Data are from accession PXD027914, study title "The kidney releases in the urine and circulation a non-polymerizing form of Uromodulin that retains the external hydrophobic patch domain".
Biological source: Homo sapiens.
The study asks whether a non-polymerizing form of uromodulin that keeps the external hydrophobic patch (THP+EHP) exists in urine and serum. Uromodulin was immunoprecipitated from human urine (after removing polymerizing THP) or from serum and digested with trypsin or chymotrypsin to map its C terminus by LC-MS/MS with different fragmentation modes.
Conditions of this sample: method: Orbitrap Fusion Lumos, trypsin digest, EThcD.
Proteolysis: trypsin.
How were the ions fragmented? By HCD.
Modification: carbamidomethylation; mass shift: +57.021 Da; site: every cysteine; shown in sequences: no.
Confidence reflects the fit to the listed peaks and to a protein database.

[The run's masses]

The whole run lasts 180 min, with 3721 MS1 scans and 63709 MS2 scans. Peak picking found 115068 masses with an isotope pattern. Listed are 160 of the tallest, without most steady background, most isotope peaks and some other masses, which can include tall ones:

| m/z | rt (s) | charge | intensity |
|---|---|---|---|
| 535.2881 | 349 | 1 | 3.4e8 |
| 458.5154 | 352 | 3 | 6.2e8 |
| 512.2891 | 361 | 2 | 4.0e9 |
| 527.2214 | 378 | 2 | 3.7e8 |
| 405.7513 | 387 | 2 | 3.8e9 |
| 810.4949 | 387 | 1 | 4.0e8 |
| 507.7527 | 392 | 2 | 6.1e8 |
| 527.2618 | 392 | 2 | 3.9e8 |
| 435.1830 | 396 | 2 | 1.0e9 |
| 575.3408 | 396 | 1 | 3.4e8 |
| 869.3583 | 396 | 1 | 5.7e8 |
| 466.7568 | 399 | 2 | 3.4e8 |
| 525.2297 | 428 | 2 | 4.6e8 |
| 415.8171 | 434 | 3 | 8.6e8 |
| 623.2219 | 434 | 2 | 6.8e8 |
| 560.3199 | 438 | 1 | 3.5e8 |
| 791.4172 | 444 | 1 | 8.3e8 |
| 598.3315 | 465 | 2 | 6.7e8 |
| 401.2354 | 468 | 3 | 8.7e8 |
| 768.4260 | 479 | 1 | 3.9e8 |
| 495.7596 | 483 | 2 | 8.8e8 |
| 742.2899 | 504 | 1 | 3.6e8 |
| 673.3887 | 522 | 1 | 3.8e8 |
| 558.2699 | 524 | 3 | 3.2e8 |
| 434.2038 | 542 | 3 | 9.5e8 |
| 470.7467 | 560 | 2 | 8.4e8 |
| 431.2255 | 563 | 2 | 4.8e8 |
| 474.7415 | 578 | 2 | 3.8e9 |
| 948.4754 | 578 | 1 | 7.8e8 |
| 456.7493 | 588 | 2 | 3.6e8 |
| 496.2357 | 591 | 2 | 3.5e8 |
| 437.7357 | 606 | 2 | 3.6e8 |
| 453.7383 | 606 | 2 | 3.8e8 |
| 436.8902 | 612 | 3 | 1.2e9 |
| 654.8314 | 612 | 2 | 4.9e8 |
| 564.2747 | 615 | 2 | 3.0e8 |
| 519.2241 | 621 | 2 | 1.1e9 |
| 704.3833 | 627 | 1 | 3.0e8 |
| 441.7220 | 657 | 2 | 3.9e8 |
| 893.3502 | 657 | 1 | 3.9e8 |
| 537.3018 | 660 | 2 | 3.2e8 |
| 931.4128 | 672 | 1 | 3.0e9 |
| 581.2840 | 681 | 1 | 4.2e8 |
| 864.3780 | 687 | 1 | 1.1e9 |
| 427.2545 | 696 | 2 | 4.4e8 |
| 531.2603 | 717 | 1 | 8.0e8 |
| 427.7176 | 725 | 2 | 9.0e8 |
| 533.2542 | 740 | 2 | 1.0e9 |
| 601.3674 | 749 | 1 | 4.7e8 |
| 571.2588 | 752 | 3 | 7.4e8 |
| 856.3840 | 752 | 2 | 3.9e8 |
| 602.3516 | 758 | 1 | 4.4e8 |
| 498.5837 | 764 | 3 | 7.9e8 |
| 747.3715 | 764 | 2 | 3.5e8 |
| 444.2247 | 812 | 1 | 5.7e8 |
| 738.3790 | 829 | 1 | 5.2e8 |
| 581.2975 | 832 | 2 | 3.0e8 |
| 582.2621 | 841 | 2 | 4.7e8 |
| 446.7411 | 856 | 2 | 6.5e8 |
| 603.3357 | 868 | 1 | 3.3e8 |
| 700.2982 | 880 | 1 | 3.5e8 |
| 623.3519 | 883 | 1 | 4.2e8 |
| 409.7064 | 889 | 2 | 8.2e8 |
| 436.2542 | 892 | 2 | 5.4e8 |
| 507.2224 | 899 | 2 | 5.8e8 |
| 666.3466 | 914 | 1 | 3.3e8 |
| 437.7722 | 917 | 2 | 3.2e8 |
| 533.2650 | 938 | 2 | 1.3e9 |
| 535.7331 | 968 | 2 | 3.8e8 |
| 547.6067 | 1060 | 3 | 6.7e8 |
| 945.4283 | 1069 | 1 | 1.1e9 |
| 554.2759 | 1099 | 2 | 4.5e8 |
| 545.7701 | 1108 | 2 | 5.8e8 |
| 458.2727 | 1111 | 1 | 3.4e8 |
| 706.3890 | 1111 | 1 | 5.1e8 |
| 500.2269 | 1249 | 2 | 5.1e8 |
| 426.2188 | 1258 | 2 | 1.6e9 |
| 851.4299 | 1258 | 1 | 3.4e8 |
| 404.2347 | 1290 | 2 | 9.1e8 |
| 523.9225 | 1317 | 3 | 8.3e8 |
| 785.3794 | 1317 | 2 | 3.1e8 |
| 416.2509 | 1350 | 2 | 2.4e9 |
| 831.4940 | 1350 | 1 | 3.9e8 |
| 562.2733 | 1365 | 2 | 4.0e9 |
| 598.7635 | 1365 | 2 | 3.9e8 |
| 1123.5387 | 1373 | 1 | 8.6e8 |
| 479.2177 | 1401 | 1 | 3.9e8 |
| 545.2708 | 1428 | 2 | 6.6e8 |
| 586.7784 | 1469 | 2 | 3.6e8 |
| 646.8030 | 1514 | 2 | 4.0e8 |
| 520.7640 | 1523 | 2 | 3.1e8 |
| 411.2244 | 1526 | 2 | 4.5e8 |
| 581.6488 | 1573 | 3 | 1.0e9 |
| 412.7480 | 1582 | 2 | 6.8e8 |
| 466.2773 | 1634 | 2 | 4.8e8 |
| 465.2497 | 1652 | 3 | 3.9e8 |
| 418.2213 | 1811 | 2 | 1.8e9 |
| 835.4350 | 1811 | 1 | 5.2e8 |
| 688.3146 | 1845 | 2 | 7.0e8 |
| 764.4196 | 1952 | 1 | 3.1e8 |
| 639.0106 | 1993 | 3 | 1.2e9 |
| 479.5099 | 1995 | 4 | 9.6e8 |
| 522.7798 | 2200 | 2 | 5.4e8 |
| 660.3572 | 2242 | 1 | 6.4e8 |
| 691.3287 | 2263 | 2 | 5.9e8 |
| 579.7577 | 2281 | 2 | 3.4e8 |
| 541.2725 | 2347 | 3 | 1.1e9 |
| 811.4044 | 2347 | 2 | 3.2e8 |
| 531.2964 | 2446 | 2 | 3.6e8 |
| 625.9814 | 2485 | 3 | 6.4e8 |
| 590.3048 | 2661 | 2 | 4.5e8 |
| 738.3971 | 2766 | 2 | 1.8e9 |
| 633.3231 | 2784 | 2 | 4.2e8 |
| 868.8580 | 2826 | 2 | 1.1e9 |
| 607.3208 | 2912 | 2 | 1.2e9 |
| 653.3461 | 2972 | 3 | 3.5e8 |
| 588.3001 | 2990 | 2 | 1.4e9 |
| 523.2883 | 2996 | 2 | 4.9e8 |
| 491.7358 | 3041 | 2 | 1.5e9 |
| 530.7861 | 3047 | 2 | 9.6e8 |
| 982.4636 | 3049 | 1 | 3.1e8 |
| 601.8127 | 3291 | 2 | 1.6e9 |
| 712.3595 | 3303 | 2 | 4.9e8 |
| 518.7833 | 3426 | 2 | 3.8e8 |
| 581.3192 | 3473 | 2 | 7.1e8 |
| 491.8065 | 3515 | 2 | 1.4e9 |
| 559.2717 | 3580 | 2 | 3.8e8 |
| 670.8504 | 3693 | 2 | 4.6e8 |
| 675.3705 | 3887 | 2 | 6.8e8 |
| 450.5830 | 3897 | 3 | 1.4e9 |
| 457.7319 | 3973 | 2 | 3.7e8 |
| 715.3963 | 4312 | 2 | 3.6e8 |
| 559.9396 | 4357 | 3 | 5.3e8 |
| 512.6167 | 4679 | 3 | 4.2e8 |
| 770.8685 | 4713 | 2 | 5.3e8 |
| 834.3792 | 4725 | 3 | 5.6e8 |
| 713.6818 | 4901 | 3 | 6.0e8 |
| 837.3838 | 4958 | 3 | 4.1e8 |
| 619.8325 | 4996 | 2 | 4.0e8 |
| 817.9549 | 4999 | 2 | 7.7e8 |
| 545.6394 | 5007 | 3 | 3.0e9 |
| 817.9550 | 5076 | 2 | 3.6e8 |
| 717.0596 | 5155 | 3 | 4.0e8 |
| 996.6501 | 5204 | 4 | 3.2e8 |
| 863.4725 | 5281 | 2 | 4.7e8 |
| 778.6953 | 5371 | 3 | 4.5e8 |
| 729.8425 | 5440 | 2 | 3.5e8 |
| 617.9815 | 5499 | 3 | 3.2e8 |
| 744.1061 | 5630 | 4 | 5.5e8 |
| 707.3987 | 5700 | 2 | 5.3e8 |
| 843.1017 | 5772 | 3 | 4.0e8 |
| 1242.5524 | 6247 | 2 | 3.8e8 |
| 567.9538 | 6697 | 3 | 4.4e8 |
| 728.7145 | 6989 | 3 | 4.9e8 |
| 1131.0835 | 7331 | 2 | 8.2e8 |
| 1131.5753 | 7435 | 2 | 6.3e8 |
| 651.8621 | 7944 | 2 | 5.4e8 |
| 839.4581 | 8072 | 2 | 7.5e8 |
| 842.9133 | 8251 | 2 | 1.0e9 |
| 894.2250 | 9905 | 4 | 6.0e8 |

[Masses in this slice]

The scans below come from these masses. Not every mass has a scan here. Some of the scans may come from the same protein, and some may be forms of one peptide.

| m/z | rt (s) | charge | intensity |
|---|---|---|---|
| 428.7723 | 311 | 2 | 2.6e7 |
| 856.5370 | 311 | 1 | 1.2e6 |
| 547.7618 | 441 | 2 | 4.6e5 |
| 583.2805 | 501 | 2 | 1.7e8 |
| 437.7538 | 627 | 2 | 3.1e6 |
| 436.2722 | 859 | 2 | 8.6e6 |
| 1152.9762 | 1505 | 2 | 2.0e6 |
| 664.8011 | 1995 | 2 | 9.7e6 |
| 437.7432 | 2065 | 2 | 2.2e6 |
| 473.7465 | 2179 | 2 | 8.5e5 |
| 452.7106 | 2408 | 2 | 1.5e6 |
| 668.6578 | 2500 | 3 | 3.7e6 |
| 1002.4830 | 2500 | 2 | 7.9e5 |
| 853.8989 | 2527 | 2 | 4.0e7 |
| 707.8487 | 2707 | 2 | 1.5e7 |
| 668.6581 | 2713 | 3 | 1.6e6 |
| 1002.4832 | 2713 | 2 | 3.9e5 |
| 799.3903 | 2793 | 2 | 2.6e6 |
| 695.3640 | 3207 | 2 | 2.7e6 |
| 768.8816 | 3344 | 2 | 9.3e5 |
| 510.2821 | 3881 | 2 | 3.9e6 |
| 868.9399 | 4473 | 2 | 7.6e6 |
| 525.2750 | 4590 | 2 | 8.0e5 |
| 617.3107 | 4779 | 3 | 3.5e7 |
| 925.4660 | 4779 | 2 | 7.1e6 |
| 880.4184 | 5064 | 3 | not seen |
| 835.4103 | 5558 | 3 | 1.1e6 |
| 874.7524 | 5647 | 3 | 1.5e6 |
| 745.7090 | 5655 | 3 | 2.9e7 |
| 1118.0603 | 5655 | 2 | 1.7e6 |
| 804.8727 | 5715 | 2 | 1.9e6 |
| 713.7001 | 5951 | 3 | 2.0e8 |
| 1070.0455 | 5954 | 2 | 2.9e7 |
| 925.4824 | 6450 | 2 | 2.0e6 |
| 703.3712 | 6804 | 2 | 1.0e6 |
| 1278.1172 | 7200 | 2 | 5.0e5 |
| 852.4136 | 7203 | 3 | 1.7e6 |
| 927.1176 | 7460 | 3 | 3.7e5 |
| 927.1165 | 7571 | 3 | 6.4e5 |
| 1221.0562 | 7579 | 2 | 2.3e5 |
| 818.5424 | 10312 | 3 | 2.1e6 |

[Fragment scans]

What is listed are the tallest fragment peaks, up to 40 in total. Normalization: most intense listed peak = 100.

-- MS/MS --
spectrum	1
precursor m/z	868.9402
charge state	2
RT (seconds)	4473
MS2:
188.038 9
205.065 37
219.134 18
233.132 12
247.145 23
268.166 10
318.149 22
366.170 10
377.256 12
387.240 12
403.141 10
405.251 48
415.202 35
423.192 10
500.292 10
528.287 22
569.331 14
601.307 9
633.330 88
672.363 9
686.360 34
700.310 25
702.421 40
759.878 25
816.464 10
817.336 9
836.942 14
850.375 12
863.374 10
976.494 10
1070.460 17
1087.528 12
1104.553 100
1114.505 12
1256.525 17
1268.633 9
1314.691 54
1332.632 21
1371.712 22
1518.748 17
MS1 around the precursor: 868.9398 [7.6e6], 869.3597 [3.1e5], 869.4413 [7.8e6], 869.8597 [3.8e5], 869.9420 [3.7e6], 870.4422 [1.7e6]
Labelled peaks:
1104.553: b9+
633.330: y6+
1314.691: b11+
405.251: b3+
702.421: b6+
205.065: int. GM(ox)
415.202: int. PLGM(ox)
686.360: b12++
700.310: int. PTVNCQ
759.878: b13++
1371.712: b12+
318.149: int. LGM(ox)
528.287: int. PLGM(ox)I
1332.632: y12+
219.134: y2+
1518.748: b13+
569.331: y6-CH4SO+
836.942: precursor-CH4SO++
387.240: b3-H2O+
1087.528: b9-NH3+
377.256: a3+
268.166: int. PLG
403.141: int. NCQ
976.494: b8+
816.464: b7+
423.192: y4+
366.170: y3+
601.307: b10++
1268.633: y12-CH4SO+
Peptide: KIYPTVNCQPLGM(ox)IS 99%
Source protein: Kininogen-1 (KNG1, P01042)

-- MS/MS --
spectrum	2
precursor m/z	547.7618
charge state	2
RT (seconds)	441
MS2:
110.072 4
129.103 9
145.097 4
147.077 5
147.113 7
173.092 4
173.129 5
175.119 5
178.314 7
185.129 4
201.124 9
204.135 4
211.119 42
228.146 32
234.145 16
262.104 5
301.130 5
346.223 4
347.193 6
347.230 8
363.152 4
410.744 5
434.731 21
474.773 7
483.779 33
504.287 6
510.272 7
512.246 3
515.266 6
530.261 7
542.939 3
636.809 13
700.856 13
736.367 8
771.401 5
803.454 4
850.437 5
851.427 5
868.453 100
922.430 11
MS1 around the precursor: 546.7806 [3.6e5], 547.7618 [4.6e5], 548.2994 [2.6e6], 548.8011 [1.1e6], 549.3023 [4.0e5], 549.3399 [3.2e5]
Labelled peaks:
922.430: y9+
129.103: y1-H2O+
736.367: y7+
147.113: y1+
145.097: a2+
204.135: y2+
173.092: b2+
512.246: y10++
Peptide: ATGECTATVGK 85%
Source protein: Kininogen-1 (KNG1, P01042)

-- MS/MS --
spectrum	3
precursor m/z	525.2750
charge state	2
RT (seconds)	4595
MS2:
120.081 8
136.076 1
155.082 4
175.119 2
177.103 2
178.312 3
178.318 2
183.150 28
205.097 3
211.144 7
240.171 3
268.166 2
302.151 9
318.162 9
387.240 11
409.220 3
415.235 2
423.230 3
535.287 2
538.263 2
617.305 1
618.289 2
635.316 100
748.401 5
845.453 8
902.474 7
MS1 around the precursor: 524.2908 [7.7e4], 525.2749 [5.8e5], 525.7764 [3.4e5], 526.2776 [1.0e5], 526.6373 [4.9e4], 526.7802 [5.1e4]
Labelled peaks:
635.316: y5+
183.150: int. PI-CO
387.240: a4+
318.162: y5++
302.151: b3+
120.081: imm(F)
845.453: y7+
211.144: int. PI
902.474: y8+
748.401: y6+
155.082: int. GP
409.220: y3+
205.097: b2+
423.230: y7++
268.166: int. GPI
177.103: a2+
618.289: y5-NH3+
415.235: b4+
538.263: y4+
175.119: y1+
617.305: y5-H2O+
Peptide: FGPIPEFSR 99%
Source protein: Lambda-crystallin homolog (CRYL1, Q9Y2S2)

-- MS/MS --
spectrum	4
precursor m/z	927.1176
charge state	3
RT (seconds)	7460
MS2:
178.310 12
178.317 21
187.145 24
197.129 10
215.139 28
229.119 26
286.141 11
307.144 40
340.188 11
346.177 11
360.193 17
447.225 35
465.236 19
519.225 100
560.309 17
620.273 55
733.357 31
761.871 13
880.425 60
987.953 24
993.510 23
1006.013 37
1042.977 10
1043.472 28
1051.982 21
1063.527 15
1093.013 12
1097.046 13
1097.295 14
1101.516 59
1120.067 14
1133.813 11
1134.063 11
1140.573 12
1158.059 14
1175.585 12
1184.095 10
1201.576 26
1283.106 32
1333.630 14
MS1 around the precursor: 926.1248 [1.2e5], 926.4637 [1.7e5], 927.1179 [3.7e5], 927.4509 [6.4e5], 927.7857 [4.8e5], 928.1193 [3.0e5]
Labelled peaks:
519.225: y4+
880.425: y7+
1101.516: y18++
620.273: y5+
307.144: y2+
447.225: b4-H2O+
1283.106: y21++
733.357: y6+
215.139: b2+
1043.472: y17-NH3++
1201.576: y20++
187.145: a2+
987.953: y16++
993.510: y8+
1051.982: y17++
465.236: b4+
560.309: b5-H2O+
360.193: b3-H2O+
1158.059: y19++
1333.630: y22++
1140.573: y9+
1093.013: y18-NH3++
1042.977: y17-H2O++
197.129: b2-H2O+
Peptide: ITYSIVQTNCSKEN(deam)FLFLTPDCK 50% / ITYSIVQTN(deam)CSKENFLFLTPDCK 45%
Too few site-determining ions to place the modification firmly.
Source protein: Kininogen-1 (KNG1, P01042)

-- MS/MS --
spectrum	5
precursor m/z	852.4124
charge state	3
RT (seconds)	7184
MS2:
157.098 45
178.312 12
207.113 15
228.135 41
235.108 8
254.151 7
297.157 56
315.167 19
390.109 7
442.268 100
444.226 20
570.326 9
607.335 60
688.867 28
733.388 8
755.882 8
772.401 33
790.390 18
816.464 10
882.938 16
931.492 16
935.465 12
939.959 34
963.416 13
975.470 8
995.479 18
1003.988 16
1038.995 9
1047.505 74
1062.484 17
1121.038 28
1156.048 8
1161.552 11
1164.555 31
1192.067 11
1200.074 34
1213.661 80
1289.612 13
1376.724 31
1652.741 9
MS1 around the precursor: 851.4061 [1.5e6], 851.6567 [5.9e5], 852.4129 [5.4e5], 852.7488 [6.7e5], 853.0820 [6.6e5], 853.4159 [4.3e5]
Labelled peaks:
442.268: y4+
1213.661: y11+
1047.505: y18++
607.335: y11++
297.157: b3-H2O+
157.098: b1+
228.135: b2+
1200.074: y21++
939.959: y16++
1376.724: y12+
1164.555: y20++
1121.038: y19++
688.867: y12++
444.226: b4-H2O+
315.167: b3+
995.479: y17-NH3++
931.492: y8+
1003.988: y17++
882.938: y15++
207.113: int. SF-CO
816.464: y7+
570.326: y5+
1038.995: y18-NH3++
235.108: int. SF
1156.048: y20-NH3++
390.109: int. NCD
Peptide: (carb)-IASFSQNCDIYPGKDFVQPPTK 90%
Source protein: Kininogen-1 (KNG1, P01042)

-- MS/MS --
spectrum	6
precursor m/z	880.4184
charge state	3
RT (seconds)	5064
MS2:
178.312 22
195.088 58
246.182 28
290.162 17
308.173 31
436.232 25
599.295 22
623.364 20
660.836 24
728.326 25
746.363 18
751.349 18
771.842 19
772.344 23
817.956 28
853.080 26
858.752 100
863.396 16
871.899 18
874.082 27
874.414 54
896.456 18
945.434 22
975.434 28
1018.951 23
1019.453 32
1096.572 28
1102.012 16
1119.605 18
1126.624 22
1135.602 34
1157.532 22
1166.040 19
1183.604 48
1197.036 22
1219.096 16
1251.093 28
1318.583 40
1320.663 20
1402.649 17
Labelled peaks:
858.752: precursor-CH4SO+++
195.088: b2+
874.414: precursor-NH3+++
1183.604: y10+
1318.583: b11+
1019.453: b17++ 13C
308.173: b3+
1251.093: y21++
246.182: y2+
1096.572: y9+
975.434: b8+
874.082: precursor-H2O+++
728.326: b12++
436.232: b4+
660.836: y11++
1018.951: b17++
772.344: b13++ 13C
945.434: b16++
599.295: b5+
1197.036: b20++
1157.532: y19-NH3++
1320.663: y11+
771.842: b13++
1166.040: y19++
1119.605: y10-CH4SO+
896.456: y7+
871.899: b15++
746.363: b6+
290.162: b3-H2O+
1219.096: y21-CH4SO++
1102.012: y18++
Peptide: HGIQYFNN(deam)NTQHSSLFM(ox)LNEVK at M+1 70% / HGIQYFN(deam)NNTQHSSLFM(ox)LNEVK at M+1 20%
Source protein: Kininogen-1 (KNG1, P01042)

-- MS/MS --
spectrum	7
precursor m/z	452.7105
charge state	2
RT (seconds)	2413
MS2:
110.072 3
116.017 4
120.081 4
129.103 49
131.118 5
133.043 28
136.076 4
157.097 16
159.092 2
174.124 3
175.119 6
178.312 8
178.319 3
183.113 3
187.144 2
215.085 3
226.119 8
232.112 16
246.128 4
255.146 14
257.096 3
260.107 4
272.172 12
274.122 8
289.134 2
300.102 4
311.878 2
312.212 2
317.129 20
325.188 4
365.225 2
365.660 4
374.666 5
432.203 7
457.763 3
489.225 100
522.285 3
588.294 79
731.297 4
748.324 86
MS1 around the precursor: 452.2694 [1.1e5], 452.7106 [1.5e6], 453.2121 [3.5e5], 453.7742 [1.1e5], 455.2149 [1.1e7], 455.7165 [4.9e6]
Labelled peaks:
489.225: y4+
748.324: y6+
588.294: y5+
129.103: a1+
133.043: imm(C(cam))
317.129: b2+
232.112: int. CV-CO
157.097: b1+
255.146: y2-NH3+
272.172: y2+
432.203: y3+
175.119: y1+
374.666: y6++
260.107: int. CV
731.297: y6-NH3+
289.134: a2+
Peptide: (carb)-ICVGCPR 80%
Source protein: Kininogen-1 (KNG1, P01042), if the peptide is right

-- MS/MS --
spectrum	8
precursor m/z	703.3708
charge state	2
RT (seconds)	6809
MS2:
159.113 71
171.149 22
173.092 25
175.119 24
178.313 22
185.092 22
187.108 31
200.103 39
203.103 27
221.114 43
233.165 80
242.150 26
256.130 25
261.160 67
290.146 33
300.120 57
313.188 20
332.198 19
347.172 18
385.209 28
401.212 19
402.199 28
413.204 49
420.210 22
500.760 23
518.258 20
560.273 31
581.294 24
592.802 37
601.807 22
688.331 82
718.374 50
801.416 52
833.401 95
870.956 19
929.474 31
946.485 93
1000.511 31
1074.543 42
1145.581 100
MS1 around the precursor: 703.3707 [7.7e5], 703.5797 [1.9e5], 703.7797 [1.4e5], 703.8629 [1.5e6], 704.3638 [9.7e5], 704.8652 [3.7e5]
Labelled peaks:
1145.581: y10+
833.401: y7+
946.485: y8+
233.165: a2+
261.160: b2+
718.374: y6+
1074.543: y9+
200.103: int. AQ
290.146: y2+
242.150: int. QL
175.119: y1+
313.188: int. AQL
518.258: y4+
332.198: b3+
347.172: int. FAQ
Peptide: IFAQLDSIIDDR 99%
Source protein: Lambda-crystallin homolog (CRYL1, Q9Y2S2)

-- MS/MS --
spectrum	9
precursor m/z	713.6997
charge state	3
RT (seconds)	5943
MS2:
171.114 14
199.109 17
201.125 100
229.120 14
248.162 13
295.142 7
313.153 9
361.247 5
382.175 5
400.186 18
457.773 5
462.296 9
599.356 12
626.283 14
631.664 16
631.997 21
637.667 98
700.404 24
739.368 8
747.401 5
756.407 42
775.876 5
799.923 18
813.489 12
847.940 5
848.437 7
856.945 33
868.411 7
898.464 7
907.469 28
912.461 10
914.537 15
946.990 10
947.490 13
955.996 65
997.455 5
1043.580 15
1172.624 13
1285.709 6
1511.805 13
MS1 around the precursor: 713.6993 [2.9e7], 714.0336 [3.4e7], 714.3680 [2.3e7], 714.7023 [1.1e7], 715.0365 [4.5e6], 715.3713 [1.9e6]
Labelled peaks:
201.125: a2+
637.667: y17+++
955.996: y17++
756.407: y13++
856.945: y15++
907.469: y16++
700.404: y6+
799.923: y14++
400.186: int. PTNS
199.109: int. PT
914.537: y8+
1043.580: y9+
171.114: int. PT-CO
229.120: b2+
626.283: int. PTNSPE
1511.805: y13+
1172.624: y10+
248.162: y2+
947.490: y17-NH3++
599.356: y5+
813.489: y7+
946.990: y17-H2O++
462.296: y4+
313.153: int. PTN
848.437: y15-NH3++
295.142: int. PTN-H2O
898.464: y16-H2O++
1285.709: y11+
457.773: y8++
747.401: y13-H2O++
847.940: y15-H2O++
361.247: y3+
Peptide: DIPTNSPELEETLTHTITK 99%
Source protein: Kininogen-1 (KNG1, P01042)

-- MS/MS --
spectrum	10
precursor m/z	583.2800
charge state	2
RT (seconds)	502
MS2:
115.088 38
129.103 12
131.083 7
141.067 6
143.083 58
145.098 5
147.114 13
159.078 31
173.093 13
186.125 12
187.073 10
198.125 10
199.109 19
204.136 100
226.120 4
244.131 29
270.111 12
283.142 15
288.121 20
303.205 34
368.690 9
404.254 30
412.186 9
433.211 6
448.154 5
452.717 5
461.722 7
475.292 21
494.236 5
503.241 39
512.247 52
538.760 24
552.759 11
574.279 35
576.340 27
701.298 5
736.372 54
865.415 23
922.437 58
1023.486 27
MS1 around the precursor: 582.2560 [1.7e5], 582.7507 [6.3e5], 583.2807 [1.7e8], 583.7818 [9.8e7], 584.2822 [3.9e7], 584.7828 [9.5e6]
Relative to scan 2, the neutral mass is about 71.04 Da heavier. Shared peaks include scan 2's y1+, y2+, y7+, y9+ and y10++. Moved by the same mass: scan 2's b2+ to 244.131 (b3+ here).
Labelled peaks:
204.136: y2+
143.083: b2+
922.437: y9+
736.372: y7+
512.247: y10++
503.241: y10-H2O++
115.088: a2+
574.279: precursor-H2O++
303.205: y3+
159.078: int. TG
404.254: y4+
244.131: b3+
576.340: y6+
1023.486: y10+
538.760: y11-H2O++
865.415: y8+
475.292: y5+
288.121: int. TGE
283.142: b4-H2O+
147.114: y1+
173.093: int. AT
129.103: y1-H2O+
186.125: y2-H2O+
270.111: int. TGE-H2O
187.073: int. GE
412.186: b5-H2O+
368.690: y7++
461.722: y9++
131.083: int. TG-CO
433.211: y8++
141.067: int. TG-H2O
452.717: y9-H2O++
145.098: int. AT-CO
448.154: int. TGEC
226.120: b3-H2O+
Peptide: AATGECTATVGK 99%
Source protein: Kininogen-1 (KNG1, P01042)

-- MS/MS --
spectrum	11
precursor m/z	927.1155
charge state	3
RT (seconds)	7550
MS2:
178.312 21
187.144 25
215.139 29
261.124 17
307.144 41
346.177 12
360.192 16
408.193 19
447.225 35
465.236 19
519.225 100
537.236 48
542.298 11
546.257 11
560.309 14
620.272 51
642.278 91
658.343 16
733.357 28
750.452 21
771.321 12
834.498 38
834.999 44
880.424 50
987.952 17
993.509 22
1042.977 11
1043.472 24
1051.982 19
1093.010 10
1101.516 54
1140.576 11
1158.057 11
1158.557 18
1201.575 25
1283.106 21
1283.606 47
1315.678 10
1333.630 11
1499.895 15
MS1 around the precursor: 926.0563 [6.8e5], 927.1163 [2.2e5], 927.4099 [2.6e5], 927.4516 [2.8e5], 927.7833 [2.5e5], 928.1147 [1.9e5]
Labelled peaks:
519.225: y4+
1101.516: y18++
620.272: y5+
880.424: y7+
1283.606: y21++ 13C
307.144: y2+
447.225: b4-H2O+
215.139: b2+
733.357: y6+
187.144: a2+
1201.575: y20++
1043.472: y17-NH3++
993.509: y8+
1283.106: y21++
1051.982: y17++
465.236: b4+
1158.557: y19++ 13C
987.952: y16++
360.192: b3-H2O+
560.309: b5-H2O+
1158.057: y19++
1140.576: y9+
1333.630: y22++
1042.977: y17-H2O++
1093.010: y18-NH3++
Peptide: ITYSIVQTNCSKEN(deam)FLFLTPDCK 50% / ITYSIVQTN(deam)CSKENFLFLTPDCK 45%
Too few site-determining ions to place the modification firmly.
Source protein: Kininogen-1 (KNG1, P01042)

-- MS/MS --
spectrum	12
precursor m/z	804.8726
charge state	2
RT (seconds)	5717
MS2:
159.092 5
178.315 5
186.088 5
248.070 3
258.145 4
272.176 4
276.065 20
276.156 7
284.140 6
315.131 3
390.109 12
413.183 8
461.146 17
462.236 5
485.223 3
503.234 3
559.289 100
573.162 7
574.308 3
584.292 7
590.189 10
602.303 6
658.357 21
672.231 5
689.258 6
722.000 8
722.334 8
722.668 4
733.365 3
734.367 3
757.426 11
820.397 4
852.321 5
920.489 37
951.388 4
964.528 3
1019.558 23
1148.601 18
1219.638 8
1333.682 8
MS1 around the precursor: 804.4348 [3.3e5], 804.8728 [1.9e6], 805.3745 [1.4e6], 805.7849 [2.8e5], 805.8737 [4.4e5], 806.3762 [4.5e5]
Labelled peaks:
559.289: y4+
920.489: y7+
1019.558: y8+
658.357: y5+
276.065: b2+
1148.601: y9+
461.146: b4+
390.109: b3+
757.426: y6+
590.189: b5+
1219.638: y10+
1333.682: y11+
413.183: int. PWE
573.162: b5-NH3+
276.156: y2+
689.258: b6+
284.140: int. PW
462.236: y3+
852.321: b7+
672.231: b6-NH3+
186.088: int. NA
159.092: imm(W)
951.388: b8+
258.145: y2-H2O+
315.131: int. NAE
248.070: a2+
Peptide: DCNAEVYVVPWEK 99%
Source protein: Kininogen-1 (KNG1, P01042)

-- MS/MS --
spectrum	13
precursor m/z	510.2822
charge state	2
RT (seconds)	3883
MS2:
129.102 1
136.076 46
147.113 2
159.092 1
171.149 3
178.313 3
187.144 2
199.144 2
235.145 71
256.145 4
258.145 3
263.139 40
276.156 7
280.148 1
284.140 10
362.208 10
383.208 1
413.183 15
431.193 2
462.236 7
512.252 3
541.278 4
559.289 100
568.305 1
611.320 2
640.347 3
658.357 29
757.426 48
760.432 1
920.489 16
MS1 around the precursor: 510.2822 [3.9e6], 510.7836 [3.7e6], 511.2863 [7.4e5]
Compared with scan 12, this peptide measures about 589.18 Da lighter. The peaks in common include scan 12's y2+, y3+, y4+, y5+, y6+ and y7+. Shifted by that mass: that scan's b7+ to 263.139 (b2+ here), b8+ to 362.208 (b3+ here).
Labelled peaks:
559.289: y4+
235.145: a2+
757.426: y6+
136.076: imm(Y)
263.139: b2+
658.357: y5+
920.489: y7+
413.183: int. PWE
284.140: int. PW
362.208: b3+
276.156: y2+
462.236: y3+
256.145: int. PW-CO
541.278: y4-H2O+
512.252: int. VPWE
258.145: y2-H2O+
640.347: y5-H2O+
171.149: int. VV-CO
199.144: int. VV
147.113: y1+
383.208: int. VPW
129.102: y1-H2O+
159.092: imm(W)
280.148: y4++
Peptide: VYVVPWEK 99%
Source protein: Kininogen-1 (KNG1, P01042)

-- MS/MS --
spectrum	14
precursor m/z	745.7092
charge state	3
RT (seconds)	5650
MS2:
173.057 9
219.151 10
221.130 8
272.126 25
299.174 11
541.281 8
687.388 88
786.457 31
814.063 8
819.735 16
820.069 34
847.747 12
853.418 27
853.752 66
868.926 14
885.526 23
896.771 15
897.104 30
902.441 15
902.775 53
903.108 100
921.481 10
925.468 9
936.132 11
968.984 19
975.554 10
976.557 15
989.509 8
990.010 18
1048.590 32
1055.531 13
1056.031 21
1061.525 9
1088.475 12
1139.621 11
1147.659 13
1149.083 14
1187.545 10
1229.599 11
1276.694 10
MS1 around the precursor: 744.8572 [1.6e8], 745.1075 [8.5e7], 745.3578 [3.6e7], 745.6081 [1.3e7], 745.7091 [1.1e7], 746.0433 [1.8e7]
Labelled peaks:
687.388: y5+
1048.590: y8+
786.457: y6+
885.526: y7+
968.984: y16++
868.926: y14++
1147.659: y9+
1088.475: b10+
299.174: b3+
1276.694: y10+
1187.545: b11+
925.468: y15++
1061.525: y18++
541.281: int. PWEK
Peptide: LGQSLDCNAEVYVVPWEKK 99%
Source protein: Kininogen-1 (KNG1, P01042)

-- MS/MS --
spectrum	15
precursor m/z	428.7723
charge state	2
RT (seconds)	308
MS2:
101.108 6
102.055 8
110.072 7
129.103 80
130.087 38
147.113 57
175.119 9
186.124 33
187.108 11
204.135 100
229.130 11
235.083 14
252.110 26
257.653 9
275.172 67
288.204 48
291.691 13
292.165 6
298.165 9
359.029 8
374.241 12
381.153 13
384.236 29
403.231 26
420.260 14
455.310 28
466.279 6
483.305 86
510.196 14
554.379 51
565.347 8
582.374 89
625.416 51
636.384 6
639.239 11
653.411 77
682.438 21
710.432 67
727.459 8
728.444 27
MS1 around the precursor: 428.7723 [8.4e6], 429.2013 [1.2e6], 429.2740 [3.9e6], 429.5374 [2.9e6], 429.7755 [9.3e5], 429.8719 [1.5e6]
Labelled peaks:
204.135: y2+
582.374: b5+
483.305: b4+
129.103: y1-H2O+
653.411: b6+
275.172: y3+
710.432: b7+
147.113: y1+
554.379: a5+
625.416: a6+
130.087: y1-NH3+
186.124: y2-H2O+
384.236: b3+
455.310: a4+
682.438: a7+
420.260: precursor-NH3++
291.691: b5++
374.241: y4+
187.108: y2-NH3+
565.347: b5-NH3+
101.108: imm(K)
466.279: b4-NH3+
636.384: b6-NH3+
Peptide: RVQVVAGK 99%
Source protein: Kininogen-1 (KNG1, P01042)

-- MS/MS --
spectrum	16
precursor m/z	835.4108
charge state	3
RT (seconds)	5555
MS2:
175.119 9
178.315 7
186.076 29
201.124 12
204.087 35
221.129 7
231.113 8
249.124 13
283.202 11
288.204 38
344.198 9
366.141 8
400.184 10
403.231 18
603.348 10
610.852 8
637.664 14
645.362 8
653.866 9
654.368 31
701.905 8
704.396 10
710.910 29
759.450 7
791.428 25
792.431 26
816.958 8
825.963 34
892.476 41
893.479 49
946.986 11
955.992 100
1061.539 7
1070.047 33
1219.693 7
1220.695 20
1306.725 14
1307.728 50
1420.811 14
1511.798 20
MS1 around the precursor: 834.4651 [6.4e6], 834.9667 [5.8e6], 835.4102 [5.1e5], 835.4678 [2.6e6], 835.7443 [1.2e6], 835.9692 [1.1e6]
Labelled peaks: none
Peptide: unassigned

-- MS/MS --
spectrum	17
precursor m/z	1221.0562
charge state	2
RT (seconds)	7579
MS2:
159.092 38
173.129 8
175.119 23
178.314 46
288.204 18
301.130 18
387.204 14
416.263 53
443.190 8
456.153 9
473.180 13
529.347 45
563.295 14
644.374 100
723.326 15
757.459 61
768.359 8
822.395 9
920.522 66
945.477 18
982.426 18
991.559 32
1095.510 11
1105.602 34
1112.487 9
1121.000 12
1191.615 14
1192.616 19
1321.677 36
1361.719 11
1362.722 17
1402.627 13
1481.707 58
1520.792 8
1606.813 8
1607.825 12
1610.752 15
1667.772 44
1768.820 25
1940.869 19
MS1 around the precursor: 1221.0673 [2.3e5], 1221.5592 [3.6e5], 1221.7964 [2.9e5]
Labelled peaks:
644.374: y5+
920.522: y7+
757.459: y6+
1481.707: y12+
416.263: y3+
529.347: y4+
1667.772: y14+
159.092: imm(W)
1321.677: y11+
1105.602: y9+
991.559: y8+
1768.820: y15+
175.119: y1+
1940.869: y17+
301.130: int. WN
288.204: y2+
1610.752: y13+
387.204: b3+
473.180: int. WNGD
1121.000: y19++
1112.487: y19-NH3++
173.129: a2+
Peptide: SLWNGDTGECTDNAYIDIQLR 99%
Source protein: Kininogen-1 (KNG1, P01042)

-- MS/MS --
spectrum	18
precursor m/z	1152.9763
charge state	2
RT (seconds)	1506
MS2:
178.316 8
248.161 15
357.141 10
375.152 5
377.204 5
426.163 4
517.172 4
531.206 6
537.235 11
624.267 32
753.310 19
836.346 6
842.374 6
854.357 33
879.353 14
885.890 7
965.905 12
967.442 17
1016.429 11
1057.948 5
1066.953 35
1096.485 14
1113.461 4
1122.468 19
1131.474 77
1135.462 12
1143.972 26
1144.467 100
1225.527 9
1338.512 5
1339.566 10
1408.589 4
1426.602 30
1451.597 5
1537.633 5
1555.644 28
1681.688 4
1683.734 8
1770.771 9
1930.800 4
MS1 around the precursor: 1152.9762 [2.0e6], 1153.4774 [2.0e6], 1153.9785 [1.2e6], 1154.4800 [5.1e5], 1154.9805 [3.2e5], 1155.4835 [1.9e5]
Labelled peaks:
1144.467: precursor-NH3++
1066.953: y18++
854.357: y7+
624.267: y5+
1426.602: y12+
1555.644: y13+
1143.972: precursor-H2O++
753.310: y6+
967.442: y8+
248.161: y2+
1096.485: y9+
879.353: b7+
965.905: y16++
1016.429: y17++
537.235: y4+
357.141: b3-H2O+
1339.566: y11+
1225.527: y10+
1770.771: y15+
1683.734: y14+
885.890: y15++
836.346: y7-H2O+
842.374: y14++
1057.948: y18-H2O++
1338.512: b11+
375.152: b3+
377.204: y3+
1451.597: b12+
1537.633: y13-H2O+
517.172: b4-H2O+
1930.800: y16+
1408.589: y12-H2O+
1681.688: b14+
Peptide: (carb)-ETTCSKESNEELTESCETK 85%
Source protein: Kininogen-1 (KNG1, P01042)

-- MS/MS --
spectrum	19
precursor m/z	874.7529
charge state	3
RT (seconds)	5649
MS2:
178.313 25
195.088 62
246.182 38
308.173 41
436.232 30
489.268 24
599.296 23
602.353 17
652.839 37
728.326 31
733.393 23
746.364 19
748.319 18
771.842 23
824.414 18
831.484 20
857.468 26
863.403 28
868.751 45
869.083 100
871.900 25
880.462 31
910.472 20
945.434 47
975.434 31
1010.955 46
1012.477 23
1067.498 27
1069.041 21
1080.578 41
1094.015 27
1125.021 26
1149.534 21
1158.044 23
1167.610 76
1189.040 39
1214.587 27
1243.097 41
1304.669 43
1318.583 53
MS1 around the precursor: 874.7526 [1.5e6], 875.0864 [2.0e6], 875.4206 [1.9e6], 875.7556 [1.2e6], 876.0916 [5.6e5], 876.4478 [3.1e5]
Labelled peaks:
869.083: precursor-NH3+++
1167.610: y10+
195.088: b2+
1318.583: b11+
945.434: b16++
1010.955: b17++
868.751: precursor-H2O+++
1304.669: y11+
1243.097: y21++
308.173: b3+
1080.578: y9+
1189.040: b20++
246.182: y2+
652.839: y11++
728.326: b12++
975.434: b8+
880.462: y7+
436.232: b4+
1214.587: y20++
1067.498: b18++
1094.015: y18++
871.900: b15++
489.268: y4+
771.842: b13++
599.296: b5+
733.393: y6+
1158.044: y19++
1012.477: y17++
1149.534: y19-NH3++
746.364: b6+
824.414: y14++
602.353: y5+
Peptide: HGIQYFNN(deam)NTQHSSLFMLNEVK 80% / HGIQYFN(deam)NNTQHSSLFMLNEVK 15%
Too few site-determining ions to place the modification firmly.
Source protein: Kininogen-1 (KNG1, P01042)

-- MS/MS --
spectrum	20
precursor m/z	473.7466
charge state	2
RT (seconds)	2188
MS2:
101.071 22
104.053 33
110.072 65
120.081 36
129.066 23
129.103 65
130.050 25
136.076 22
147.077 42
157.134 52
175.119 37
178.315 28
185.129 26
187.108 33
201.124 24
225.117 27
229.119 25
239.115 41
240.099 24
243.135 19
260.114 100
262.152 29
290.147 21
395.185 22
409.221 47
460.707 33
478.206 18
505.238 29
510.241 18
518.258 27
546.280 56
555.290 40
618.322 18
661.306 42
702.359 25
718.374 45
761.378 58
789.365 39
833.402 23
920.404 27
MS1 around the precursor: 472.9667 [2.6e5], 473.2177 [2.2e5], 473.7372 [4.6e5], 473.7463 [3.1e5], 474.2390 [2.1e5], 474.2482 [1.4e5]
Against scan 8, the neutral mass is about 459.25 Da lighter. Shared peaks include scan 8's y1+, y2+, y4+, y6+ and y7+.
Labelled peaks:
718.374: y6+
175.119: y1+
518.258: y4+
229.119: b2+
201.124: a2+
833.402: y7+
290.147: y2+
Peptide: LDSIIDDR 85%
Source protein: Lambda-crystallin homolog (CRYL1, Q9Y2S2)

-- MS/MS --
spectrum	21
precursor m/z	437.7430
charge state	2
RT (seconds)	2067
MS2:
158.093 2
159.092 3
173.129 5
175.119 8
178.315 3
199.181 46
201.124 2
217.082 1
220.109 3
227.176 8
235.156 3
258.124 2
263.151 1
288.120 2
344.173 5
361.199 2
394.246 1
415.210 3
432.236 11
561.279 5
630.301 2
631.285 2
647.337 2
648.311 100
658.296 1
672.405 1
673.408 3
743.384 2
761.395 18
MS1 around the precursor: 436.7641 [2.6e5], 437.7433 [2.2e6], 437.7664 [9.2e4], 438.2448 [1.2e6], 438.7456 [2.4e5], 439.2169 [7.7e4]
Labelled peaks:
648.311: y5+
199.181: a2+
761.395: y6+
432.236: y3+
227.176: b2+
175.119: y1+
561.279: y4+
344.173: y2-NH3+
173.129: int. IS-CO
159.092: imm(W)
415.210: y3-NH3+
288.120: int. SEA
361.199: y2+
743.384: y6-H2O+
201.124: int. IS
630.301: y5-H2O+
631.285: y5-NH3+
258.124: int. AW
158.093: y1-NH3+
217.082: int. SE
Peptide: IISEAWR 99%
Source protein: Lambda-crystallin homolog (CRYL1, Q9Y2S2)

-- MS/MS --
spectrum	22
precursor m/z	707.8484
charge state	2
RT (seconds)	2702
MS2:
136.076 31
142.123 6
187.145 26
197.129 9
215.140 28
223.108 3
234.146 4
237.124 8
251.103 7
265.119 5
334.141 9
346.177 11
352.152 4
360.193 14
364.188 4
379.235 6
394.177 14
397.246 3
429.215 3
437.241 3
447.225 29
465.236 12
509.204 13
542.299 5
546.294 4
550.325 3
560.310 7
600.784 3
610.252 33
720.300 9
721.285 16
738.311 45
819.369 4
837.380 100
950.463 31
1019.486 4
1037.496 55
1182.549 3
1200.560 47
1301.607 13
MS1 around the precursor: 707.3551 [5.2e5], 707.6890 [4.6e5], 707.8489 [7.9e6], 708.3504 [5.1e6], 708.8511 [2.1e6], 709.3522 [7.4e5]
Labelled peaks:
837.380: y7+
1037.496: y9+
1200.560: y10+
738.311: y6+
610.252: y5+
136.076: imm(Y)
950.463: y8+
447.225: b4-H2O+
215.140: b2+
187.145: a2+
721.285: y6-NH3+
360.193: b3-H2O+
394.177: y3+
1301.607: y11+
509.204: y4+
465.236: b4+
346.177: int. YSI-H2O
720.300: y6-H2O+
334.141: int. TYS-H2O
197.129: b2-H2O+
237.124: int. TY-CO
251.103: int. YS
560.310: b5-H2O+
265.119: int. TY
352.152: int. TYS
819.369: y7-H2O+
364.188: int. YSI
234.146: y2+
1019.486: y9-H2O+
223.108: int. YS-CO
1182.549: y10-H2O+
600.784: y10++
437.241: a4+
Peptide: ITYSIVQTN(deam)CSK 99%
Source protein: Kininogen-1 (KNG1, P01042)

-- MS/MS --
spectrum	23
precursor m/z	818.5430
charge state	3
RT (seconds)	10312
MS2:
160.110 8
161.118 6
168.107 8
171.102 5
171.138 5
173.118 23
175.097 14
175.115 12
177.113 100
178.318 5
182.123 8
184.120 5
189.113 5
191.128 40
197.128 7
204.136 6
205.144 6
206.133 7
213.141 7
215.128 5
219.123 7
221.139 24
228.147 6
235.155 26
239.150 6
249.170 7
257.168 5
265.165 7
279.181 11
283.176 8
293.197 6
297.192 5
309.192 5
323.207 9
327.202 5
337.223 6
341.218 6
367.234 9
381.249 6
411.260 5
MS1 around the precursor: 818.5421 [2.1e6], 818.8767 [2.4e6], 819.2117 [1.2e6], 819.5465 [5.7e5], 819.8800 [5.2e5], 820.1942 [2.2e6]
Labelled peaks: none
Peptide: no peptide assigned

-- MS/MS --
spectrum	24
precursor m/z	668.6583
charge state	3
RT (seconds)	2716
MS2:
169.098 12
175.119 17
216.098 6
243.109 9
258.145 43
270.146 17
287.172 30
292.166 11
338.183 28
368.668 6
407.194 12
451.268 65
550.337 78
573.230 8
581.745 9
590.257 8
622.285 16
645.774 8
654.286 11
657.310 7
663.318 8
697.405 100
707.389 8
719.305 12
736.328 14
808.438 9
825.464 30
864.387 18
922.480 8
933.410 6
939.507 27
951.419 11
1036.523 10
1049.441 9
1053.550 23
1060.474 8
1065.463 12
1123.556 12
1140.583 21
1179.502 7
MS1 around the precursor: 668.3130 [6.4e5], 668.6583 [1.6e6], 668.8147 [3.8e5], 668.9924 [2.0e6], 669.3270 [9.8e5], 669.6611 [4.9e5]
Labelled peaks:
697.405: y5+
550.337: y4+
451.268: y3+
825.464: y6+
338.183: y2+
939.507: y7+
1053.550: y8+
1140.583: y9+
864.387: b7+
175.119: y1+
622.285: b5+
736.328: b6+
1065.463: b9+
1123.556: y9-NH3+
407.194: b3+
719.305: b6-NH3+
292.166: b2+
951.419: b8+
654.286: b11++
1036.523: y8-NH3+
243.109: int. QN
581.745: b10-NH3++
808.438: y6-NH3+
645.774: b11-NH3++
590.257: b10++
922.480: y7-NH3+
1179.502: b10+
368.668: b6++
216.098: int. SQ
933.410: b8-H2O+
Peptide: KYN(deam)SQNQSNNQFVLYR 98%
Source protein: Kininogen-1 (KNG1, P01042)

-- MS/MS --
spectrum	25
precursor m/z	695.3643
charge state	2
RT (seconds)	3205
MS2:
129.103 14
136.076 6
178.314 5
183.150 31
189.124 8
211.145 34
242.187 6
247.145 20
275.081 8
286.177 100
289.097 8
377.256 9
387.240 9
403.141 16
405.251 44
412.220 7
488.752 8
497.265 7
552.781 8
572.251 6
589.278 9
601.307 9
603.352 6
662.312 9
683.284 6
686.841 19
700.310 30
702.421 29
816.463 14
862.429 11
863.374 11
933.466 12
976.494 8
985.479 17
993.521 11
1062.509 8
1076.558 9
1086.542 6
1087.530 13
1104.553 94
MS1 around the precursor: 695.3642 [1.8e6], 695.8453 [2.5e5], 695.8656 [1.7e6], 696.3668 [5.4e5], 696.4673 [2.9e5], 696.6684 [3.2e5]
Against scan 1, this peptide measures about 347.15 Da lighter. The peaks in common include that scan's b3+, b6+, b7+, b8+, b9+ and b10++. Shifted by that mass: scan 1's y6+ to 286.177 (y3+ here), y12+ to 985.479 (y9+ here).
Labelled peaks:
286.177: y3+
1104.553: b9+
405.251: b3+
211.145: int. PL
183.150: int. PL-CO
700.310: int. PTVNCQ
702.421: b6+
985.479: y9+
403.141: int. NCQ
816.463: b7+
1087.530: b9-NH3+
601.307: b10++
387.240: b3-H2O+
377.256: a3+
1076.558: a9+
976.494: b8+
189.124: y2+
289.097: int. CQ
488.752: b8++
552.781: b9++
275.081: int. NC
412.220: int. PTVN
1086.542: b9-H2O+
242.187: b2+
136.076: imm(Y)
603.352: b5+
572.251: int. PTVNC
Peptide: KIYPTVNCQPLG 99%
Source protein: Kininogen-1 (KNG1, P01042)

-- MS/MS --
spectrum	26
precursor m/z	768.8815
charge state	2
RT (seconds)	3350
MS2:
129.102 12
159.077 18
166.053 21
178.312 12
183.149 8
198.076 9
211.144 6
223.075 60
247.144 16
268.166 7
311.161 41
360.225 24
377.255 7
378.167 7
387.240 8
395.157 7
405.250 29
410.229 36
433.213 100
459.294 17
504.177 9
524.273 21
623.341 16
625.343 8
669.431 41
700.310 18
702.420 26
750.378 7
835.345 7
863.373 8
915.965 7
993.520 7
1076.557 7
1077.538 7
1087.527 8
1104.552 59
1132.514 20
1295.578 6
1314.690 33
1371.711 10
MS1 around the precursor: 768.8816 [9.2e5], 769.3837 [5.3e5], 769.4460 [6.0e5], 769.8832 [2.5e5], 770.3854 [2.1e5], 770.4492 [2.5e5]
Compared with scan 1, the neutral mass is about 200.12 Da lighter. Shared peaks include scan 1's b3+, b6+, b9+, b11+ and b12+. Moved by the same mass: that scan's y3+ to 166.053 (y1+ here), y4+ to 223.075 (y2+ here), y6+ to 433.213 (y4+ here), y12+ to 1132.514 (y10+ here).
Labelled peaks:
433.213: y4+
223.075: y2+
1104.552: b9+
1314.690: b11+
405.250: b3+
702.420: b6+
166.053: y1+
1132.514: y10+
700.310: int. PTVNCQ
159.077: y2-CH4SO+
1371.711: b12+
387.240: b3-H2O+
183.149: int. PL-CO
1087.527: b9-NH3+
377.255: a3+
1076.557: a9+
835.345: y7+
268.166: int. PLG
211.144: int. PL
1295.578: y11+
Peptide: KIYPTVNCQPLGM(ox) 99%
Source protein: Kininogen-1 (KNG1, P01042)

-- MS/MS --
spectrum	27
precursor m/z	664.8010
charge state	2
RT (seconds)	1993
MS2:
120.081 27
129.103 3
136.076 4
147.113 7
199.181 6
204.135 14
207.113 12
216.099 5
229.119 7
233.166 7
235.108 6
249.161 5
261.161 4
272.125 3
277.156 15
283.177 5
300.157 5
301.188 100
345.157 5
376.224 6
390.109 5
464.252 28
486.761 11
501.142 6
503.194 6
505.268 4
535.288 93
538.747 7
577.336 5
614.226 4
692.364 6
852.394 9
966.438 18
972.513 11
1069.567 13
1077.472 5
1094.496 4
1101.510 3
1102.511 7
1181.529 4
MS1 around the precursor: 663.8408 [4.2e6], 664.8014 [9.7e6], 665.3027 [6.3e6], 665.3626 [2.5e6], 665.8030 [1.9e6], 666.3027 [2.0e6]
Labelled peaks:
301.188: y3+
464.252: y4+
120.081: imm(F)
966.438: y8+
277.156: int. IY
204.135: y2+
207.113: a2+
852.394: y7+
538.747: y9-H2O++
147.113: y1+
229.119: int. DI
692.364: y6+
235.108: b2+
503.194: int. NCDI
345.157: b3-H2O+
249.161: int. IY-CO
1077.472: y9-NH3+
577.336: y5+
283.177: y3-H2O+
390.109: int. NCD
216.099: int. SQ
1181.529: y10+
136.076: imm(Y)
1094.496: y9+
129.103: y1-H2O+
Peptide: FSQNCDIYPGK 99%
Source protein: Kininogen-1 (KNG1, P01042)

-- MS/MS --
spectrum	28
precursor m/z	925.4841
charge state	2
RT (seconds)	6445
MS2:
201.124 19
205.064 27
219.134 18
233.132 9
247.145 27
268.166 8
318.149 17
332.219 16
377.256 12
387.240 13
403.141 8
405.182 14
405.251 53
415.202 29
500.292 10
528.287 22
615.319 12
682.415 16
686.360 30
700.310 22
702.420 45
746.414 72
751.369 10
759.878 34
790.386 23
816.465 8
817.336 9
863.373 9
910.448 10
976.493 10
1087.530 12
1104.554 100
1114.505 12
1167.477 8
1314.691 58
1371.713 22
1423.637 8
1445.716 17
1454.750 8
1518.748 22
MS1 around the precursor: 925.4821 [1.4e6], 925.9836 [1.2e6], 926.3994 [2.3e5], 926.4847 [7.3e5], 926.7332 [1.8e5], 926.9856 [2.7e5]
Relative to scan 1, the neutral mass is about 113.09 Da heavier. Shared peaks include that scan's b7+, b8+, b9+, b11+, b12+, b12++, b13+ and b13++. Moved by the same mass: that scan's y2+ to 332.219 (y3+ here), y6+ to 746.414 (y7+ here), y12+ to 1445.716 (y13+ here).
Labelled peaks:
1104.554: b9+
746.414: y7+
1314.691: b11+
405.251: b3+
702.420: b6+
759.878: b13++
686.360: b12++
415.202: int. PLGM(ox)
205.064: int. GM(ox)
528.287: int. PLGM(ox)I
1518.748: b13+
700.310: int. PTVNCQ
1371.713: b12+
201.124: y2-H2O+
219.134: y2+
1445.716: y13+
318.149: int. LGM(ox)
332.219: y3+
682.415: y7-CH4SO+
405.182: int. GM(ox)IS
387.240: b3-H2O+
377.256: a3+
615.319: int. PLGM(ox)IS
1087.530: b9-NH3+
976.493: b8+
751.369: b13-NH3++
816.465: b7+
268.166: int. PLG
403.141: int. NCQ
1454.750: b13-CH4SO+
Peptide: KIYPTVNCQPLGM(ox)ISL 99%
Source protein: Kininogen-1 (KNG1, P01042)

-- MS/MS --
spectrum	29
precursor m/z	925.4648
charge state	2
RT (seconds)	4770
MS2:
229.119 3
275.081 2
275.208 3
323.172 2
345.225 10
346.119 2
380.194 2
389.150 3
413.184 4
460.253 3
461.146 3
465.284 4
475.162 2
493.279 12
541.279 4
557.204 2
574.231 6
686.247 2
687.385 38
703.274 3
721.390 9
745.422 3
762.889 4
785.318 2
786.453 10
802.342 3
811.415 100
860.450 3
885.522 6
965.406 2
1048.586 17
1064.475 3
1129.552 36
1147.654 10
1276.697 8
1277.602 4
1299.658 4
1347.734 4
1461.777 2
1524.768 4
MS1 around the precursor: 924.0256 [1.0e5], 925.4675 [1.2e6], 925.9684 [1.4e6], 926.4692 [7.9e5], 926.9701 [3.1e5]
Against scan 14, the neutral mass is about 385.19 Da lighter. Recurring here: that scan's y5+, y6+, y7+, y8+, y9+ and y10+. Moved by the same mass: scan 14's b10+ to 703.274 (b6+ here), b11+ to 802.342 (b7+ here).
Labelled peaks:
811.415: y13++
687.385: y5+
1048.586: y8+
1147.654: y9+
786.453: y6+
1276.697: y10+
885.522: y7+
574.231: b5+
541.279: int. PWEK
1347.734: y11+
413.184: int. PWE
229.119: b2+
703.274: b6+
802.342: b7+
275.208: y2+
1064.475: b9+
461.146: int. DCNA
389.150: b3+
346.119: int. CNA
1461.777: y12+
686.247: b6-NH3+
557.204: b5-NH3+
275.081: int. CN
965.406: b8+
785.318: b7-NH3+
475.162: int. CNAE
Peptide: LDCNAEVYVVPWEKK 99%
Source protein: Kininogen-1 (KNG1, P01042)

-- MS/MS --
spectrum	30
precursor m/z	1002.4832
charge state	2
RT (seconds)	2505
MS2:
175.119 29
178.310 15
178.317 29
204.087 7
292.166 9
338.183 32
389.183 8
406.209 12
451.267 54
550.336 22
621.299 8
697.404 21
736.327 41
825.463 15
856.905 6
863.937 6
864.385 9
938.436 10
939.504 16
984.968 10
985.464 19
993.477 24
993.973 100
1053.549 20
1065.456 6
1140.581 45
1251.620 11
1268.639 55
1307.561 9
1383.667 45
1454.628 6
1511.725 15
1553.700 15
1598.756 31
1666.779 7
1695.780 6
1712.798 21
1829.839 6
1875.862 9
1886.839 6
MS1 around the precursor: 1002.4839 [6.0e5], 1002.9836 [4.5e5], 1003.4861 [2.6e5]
The same neutral mass as scan 24, in a different charge state, but 4 min earlier. A modification may sit on another residue here, which would move the fragments between the two sites. Recurring here: scan 24's y2+, y3+, y4+, y5+, y6+, y7+, y8+ and y9+.
Labelled peaks:
993.973: precursor-NH3++
1268.639: y10+
451.267: y3+
1140.581: y9+
1383.667: y11+
736.327: b6+
338.183: y2+
1598.756: y13+
175.119: y1+
993.477: precursor-H2O++
550.336: y4+
697.404: y5+
1712.798: y14+
1053.549: y8+
939.504: y7+
825.463: y6+
1511.725: y12+
1553.700: b13+
406.209: b3+
1251.620: y10-NH3+
938.436: y15++
292.166: b2+
864.385: b7+
1875.862: y15+
1307.561: b11+
389.183: b3-NH3+
621.299: b5+
1666.779: b14+
1454.628: b12+
1829.839: b15+
1695.780: y14-NH3+
856.905: y14++
1065.456: b9+
Peptide: KYNSQN(deam)QSNNQFVLYR 99%
Source protein: Kininogen-1 (KNG1, P01042)

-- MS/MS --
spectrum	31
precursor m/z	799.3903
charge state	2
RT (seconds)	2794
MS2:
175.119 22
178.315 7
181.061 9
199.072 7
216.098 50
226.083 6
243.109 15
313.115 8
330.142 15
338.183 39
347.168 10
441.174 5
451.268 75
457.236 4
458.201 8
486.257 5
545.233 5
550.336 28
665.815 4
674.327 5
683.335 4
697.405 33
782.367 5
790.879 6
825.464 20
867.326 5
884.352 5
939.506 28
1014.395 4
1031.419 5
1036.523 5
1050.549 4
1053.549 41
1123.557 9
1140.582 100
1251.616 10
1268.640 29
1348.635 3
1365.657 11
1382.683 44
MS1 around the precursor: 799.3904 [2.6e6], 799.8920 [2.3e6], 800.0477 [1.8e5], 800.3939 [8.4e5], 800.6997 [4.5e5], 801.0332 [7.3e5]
Relative to scan 30, the neutral mass is about 406.19 Da lighter. The peaks in common include that scan's y3+, y4+, y5+, y6+, y7+, y8+, y9+ and y10+. Shifted by that mass: scan 30's b6+ to 330.142 (b3+ here), b7+ to 458.201 (b4+ here).
Labelled peaks:
1140.582: y9+
451.268: y3+
216.098: b2+
1382.683: y11+
1053.549: y8+
338.183: y2+
697.405: y5+
1268.640: y10+
550.336: y4+
939.506: y7+
175.119: y1+
825.464: y6+
330.142: b3+
243.109: int. QN
1365.657: y11-NH3+
1251.616: y10-NH3+
1123.557: y9-NH3+
313.115: b3-NH3+
458.201: b4+
199.072: b2-NH3+
790.879: precursor-NH3++
441.174: b4-NH3+
884.352: b8-NH3+
1036.523: y8-NH3+
1031.419: b9-NH3+
545.233: b5+
683.335: y11-NH3++
Peptide: SQNQSNNQFVLYR 99%
Source protein: Kininogen-1 (KNG1, P01042)

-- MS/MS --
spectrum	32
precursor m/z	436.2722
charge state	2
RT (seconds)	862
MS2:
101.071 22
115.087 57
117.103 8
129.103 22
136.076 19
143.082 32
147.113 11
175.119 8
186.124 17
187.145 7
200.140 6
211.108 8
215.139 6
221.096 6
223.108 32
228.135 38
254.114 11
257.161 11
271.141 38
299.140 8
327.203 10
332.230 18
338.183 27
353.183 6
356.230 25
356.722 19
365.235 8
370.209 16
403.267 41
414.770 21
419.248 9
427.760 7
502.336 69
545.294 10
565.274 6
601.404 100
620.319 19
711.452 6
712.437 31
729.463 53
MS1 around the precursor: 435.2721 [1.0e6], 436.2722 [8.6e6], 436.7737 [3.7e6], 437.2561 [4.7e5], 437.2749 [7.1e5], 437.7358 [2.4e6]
Labelled peaks:
601.404: y6+
502.336: y5+
115.087: a1+
729.463: y7+
403.267: y4+
271.141: b2+
228.135: int. QV
143.082: b1+
712.437: y7-NH3+
356.230: int. VAGK
101.071: imm(Q)
129.103: y1-H2O+
356.722: y7-NH3++
332.230: y3+
186.124: int. GK
370.209: b3+
257.161: int. AGK
147.113: y1+
254.114: b2-NH3+
327.203: int. QVV
365.235: y7++
427.760: precursor-NH3++
353.183: b3-NH3+
200.140: int. QV-CO
Peptide: (carb)-VQVVAGKK 75%
Source protein: Kininogen-1 (KNG1, P01042), if the peptide is right

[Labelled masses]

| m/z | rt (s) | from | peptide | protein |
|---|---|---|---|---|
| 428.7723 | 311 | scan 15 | RVQVVAGK | KNG1 |
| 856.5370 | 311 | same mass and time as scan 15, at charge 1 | RVQVVAGK | KNG1 |
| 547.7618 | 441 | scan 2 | ATGECTATVGK | KNG1 |
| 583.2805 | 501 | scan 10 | AATGECTATVGK | KNG1 |
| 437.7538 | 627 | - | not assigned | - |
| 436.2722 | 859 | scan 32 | (carb)-VQVVAGKK (uncertain) | KNG1, if the peptide is right |
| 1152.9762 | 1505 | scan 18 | (carb)-ETTCSKESNEELTESCETK | KNG1 |
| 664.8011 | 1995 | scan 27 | FSQNCDIYPGK | KNG1 |
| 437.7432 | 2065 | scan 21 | IISEAWR | CRYL1 |
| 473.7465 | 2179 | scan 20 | LDSIIDDR | CRYL1 |
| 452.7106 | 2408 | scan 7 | (carb)-ICVGCPR (uncertain) | KNG1, if the peptide is right |
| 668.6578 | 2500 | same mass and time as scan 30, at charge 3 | KYNSQN(deam)QSNNQFVLYR | KNG1 |
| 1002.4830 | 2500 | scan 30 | KYNSQN(deam)QSNNQFVLYR | KNG1 |
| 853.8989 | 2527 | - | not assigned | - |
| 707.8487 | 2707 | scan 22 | ITYSIVQTN(deam)CSK | KNG1 |
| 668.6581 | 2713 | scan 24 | KYN(deam)SQNQSNNQFVLYR | KNG1 |
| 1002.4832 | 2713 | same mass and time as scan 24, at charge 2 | KYN(deam)SQNQSNNQFVLYR | KNG1 |
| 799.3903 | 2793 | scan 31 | SQNQSNNQFVLYR | KNG1 |
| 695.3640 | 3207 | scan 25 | KIYPTVNCQPLG | KNG1 |
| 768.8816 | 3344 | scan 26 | KIYPTVNCQPLGM(ox) | KNG1 |
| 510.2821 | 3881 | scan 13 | VYVVPWEK | KNG1 |
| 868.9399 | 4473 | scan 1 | KIYPTVNCQPLGM(ox)IS | KNG1 |
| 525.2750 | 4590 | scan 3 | FGPIPEFSR | CRYL1 |
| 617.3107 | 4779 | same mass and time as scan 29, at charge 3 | LDCNAEVYVVPWEKK | KNG1 |
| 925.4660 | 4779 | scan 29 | LDCNAEVYVVPWEKK | KNG1 |
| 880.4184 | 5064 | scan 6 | HGIQYFNN(deam)NTQHSSLFM(ox)LNEVK at M+1 (uncertain) | KNG1 |
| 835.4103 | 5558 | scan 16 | not assigned | - |
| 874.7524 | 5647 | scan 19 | HGIQYFNN(deam)NTQHSSLFMLNEVK (site uncertain) | KNG1 |
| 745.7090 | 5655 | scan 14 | LGQSLDCNAEVYVVPWEKK | KNG1 |
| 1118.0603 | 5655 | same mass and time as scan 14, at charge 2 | LGQSLDCNAEVYVVPWEKK | KNG1 |
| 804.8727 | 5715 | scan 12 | DCNAEVYVVPWEK | KNG1 |
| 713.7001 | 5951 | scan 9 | DIPTNSPELEETLTHTITK | KNG1 |
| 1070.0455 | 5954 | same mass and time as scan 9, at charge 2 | DIPTNSPELEETLTHTITK | KNG1 |
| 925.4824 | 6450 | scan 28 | KIYPTVNCQPLGM(ox)ISL | KNG1 |
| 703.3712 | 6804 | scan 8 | IFAQLDSIIDDR | CRYL1 |
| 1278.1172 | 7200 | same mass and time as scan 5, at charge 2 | (carb)-IASFSQNCDIYPGKDFVQPPTK | KNG1 |
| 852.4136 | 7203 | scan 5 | (carb)-IASFSQNCDIYPGKDFVQPPTK | KNG1 |
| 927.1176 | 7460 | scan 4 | ITYSIVQTNCSKEN(deam)FLFLTPDCK (site uncertain) | KNG1 |
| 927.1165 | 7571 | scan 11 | ITYSIVQTNCSKEN(deam)FLFLTPDCK (site uncertain) | KNG1 |
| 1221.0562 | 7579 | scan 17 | SLWNGDTGECTDNAYIDIQLR | KNG1 |
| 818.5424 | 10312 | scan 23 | not assigned | - |

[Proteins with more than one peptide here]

- Scans 1, 2, 4, 5, 6, 9, 10, 11, 12, 13, 14, 15, 17, 18, 19, 22, 24, 25, 26, 27, 28, 29, 30 and 31: 21 peptides of Kininogen-1 (KNG1, P01042). These scans cover residues 43-58, 102-113, 162-183, 197-262, 270-288, 308-315, 325-343 and 345-378 of its 644 residues. Scans 7 and 32 may belong here too.
- Scans 3, 8, 20 and 21: 4 peptides of Lambda-crystallin homolog (CRYL1, Q9Y2S2). These scans cover residues 105-116, 202-208 and 266-274 of its 319 residues.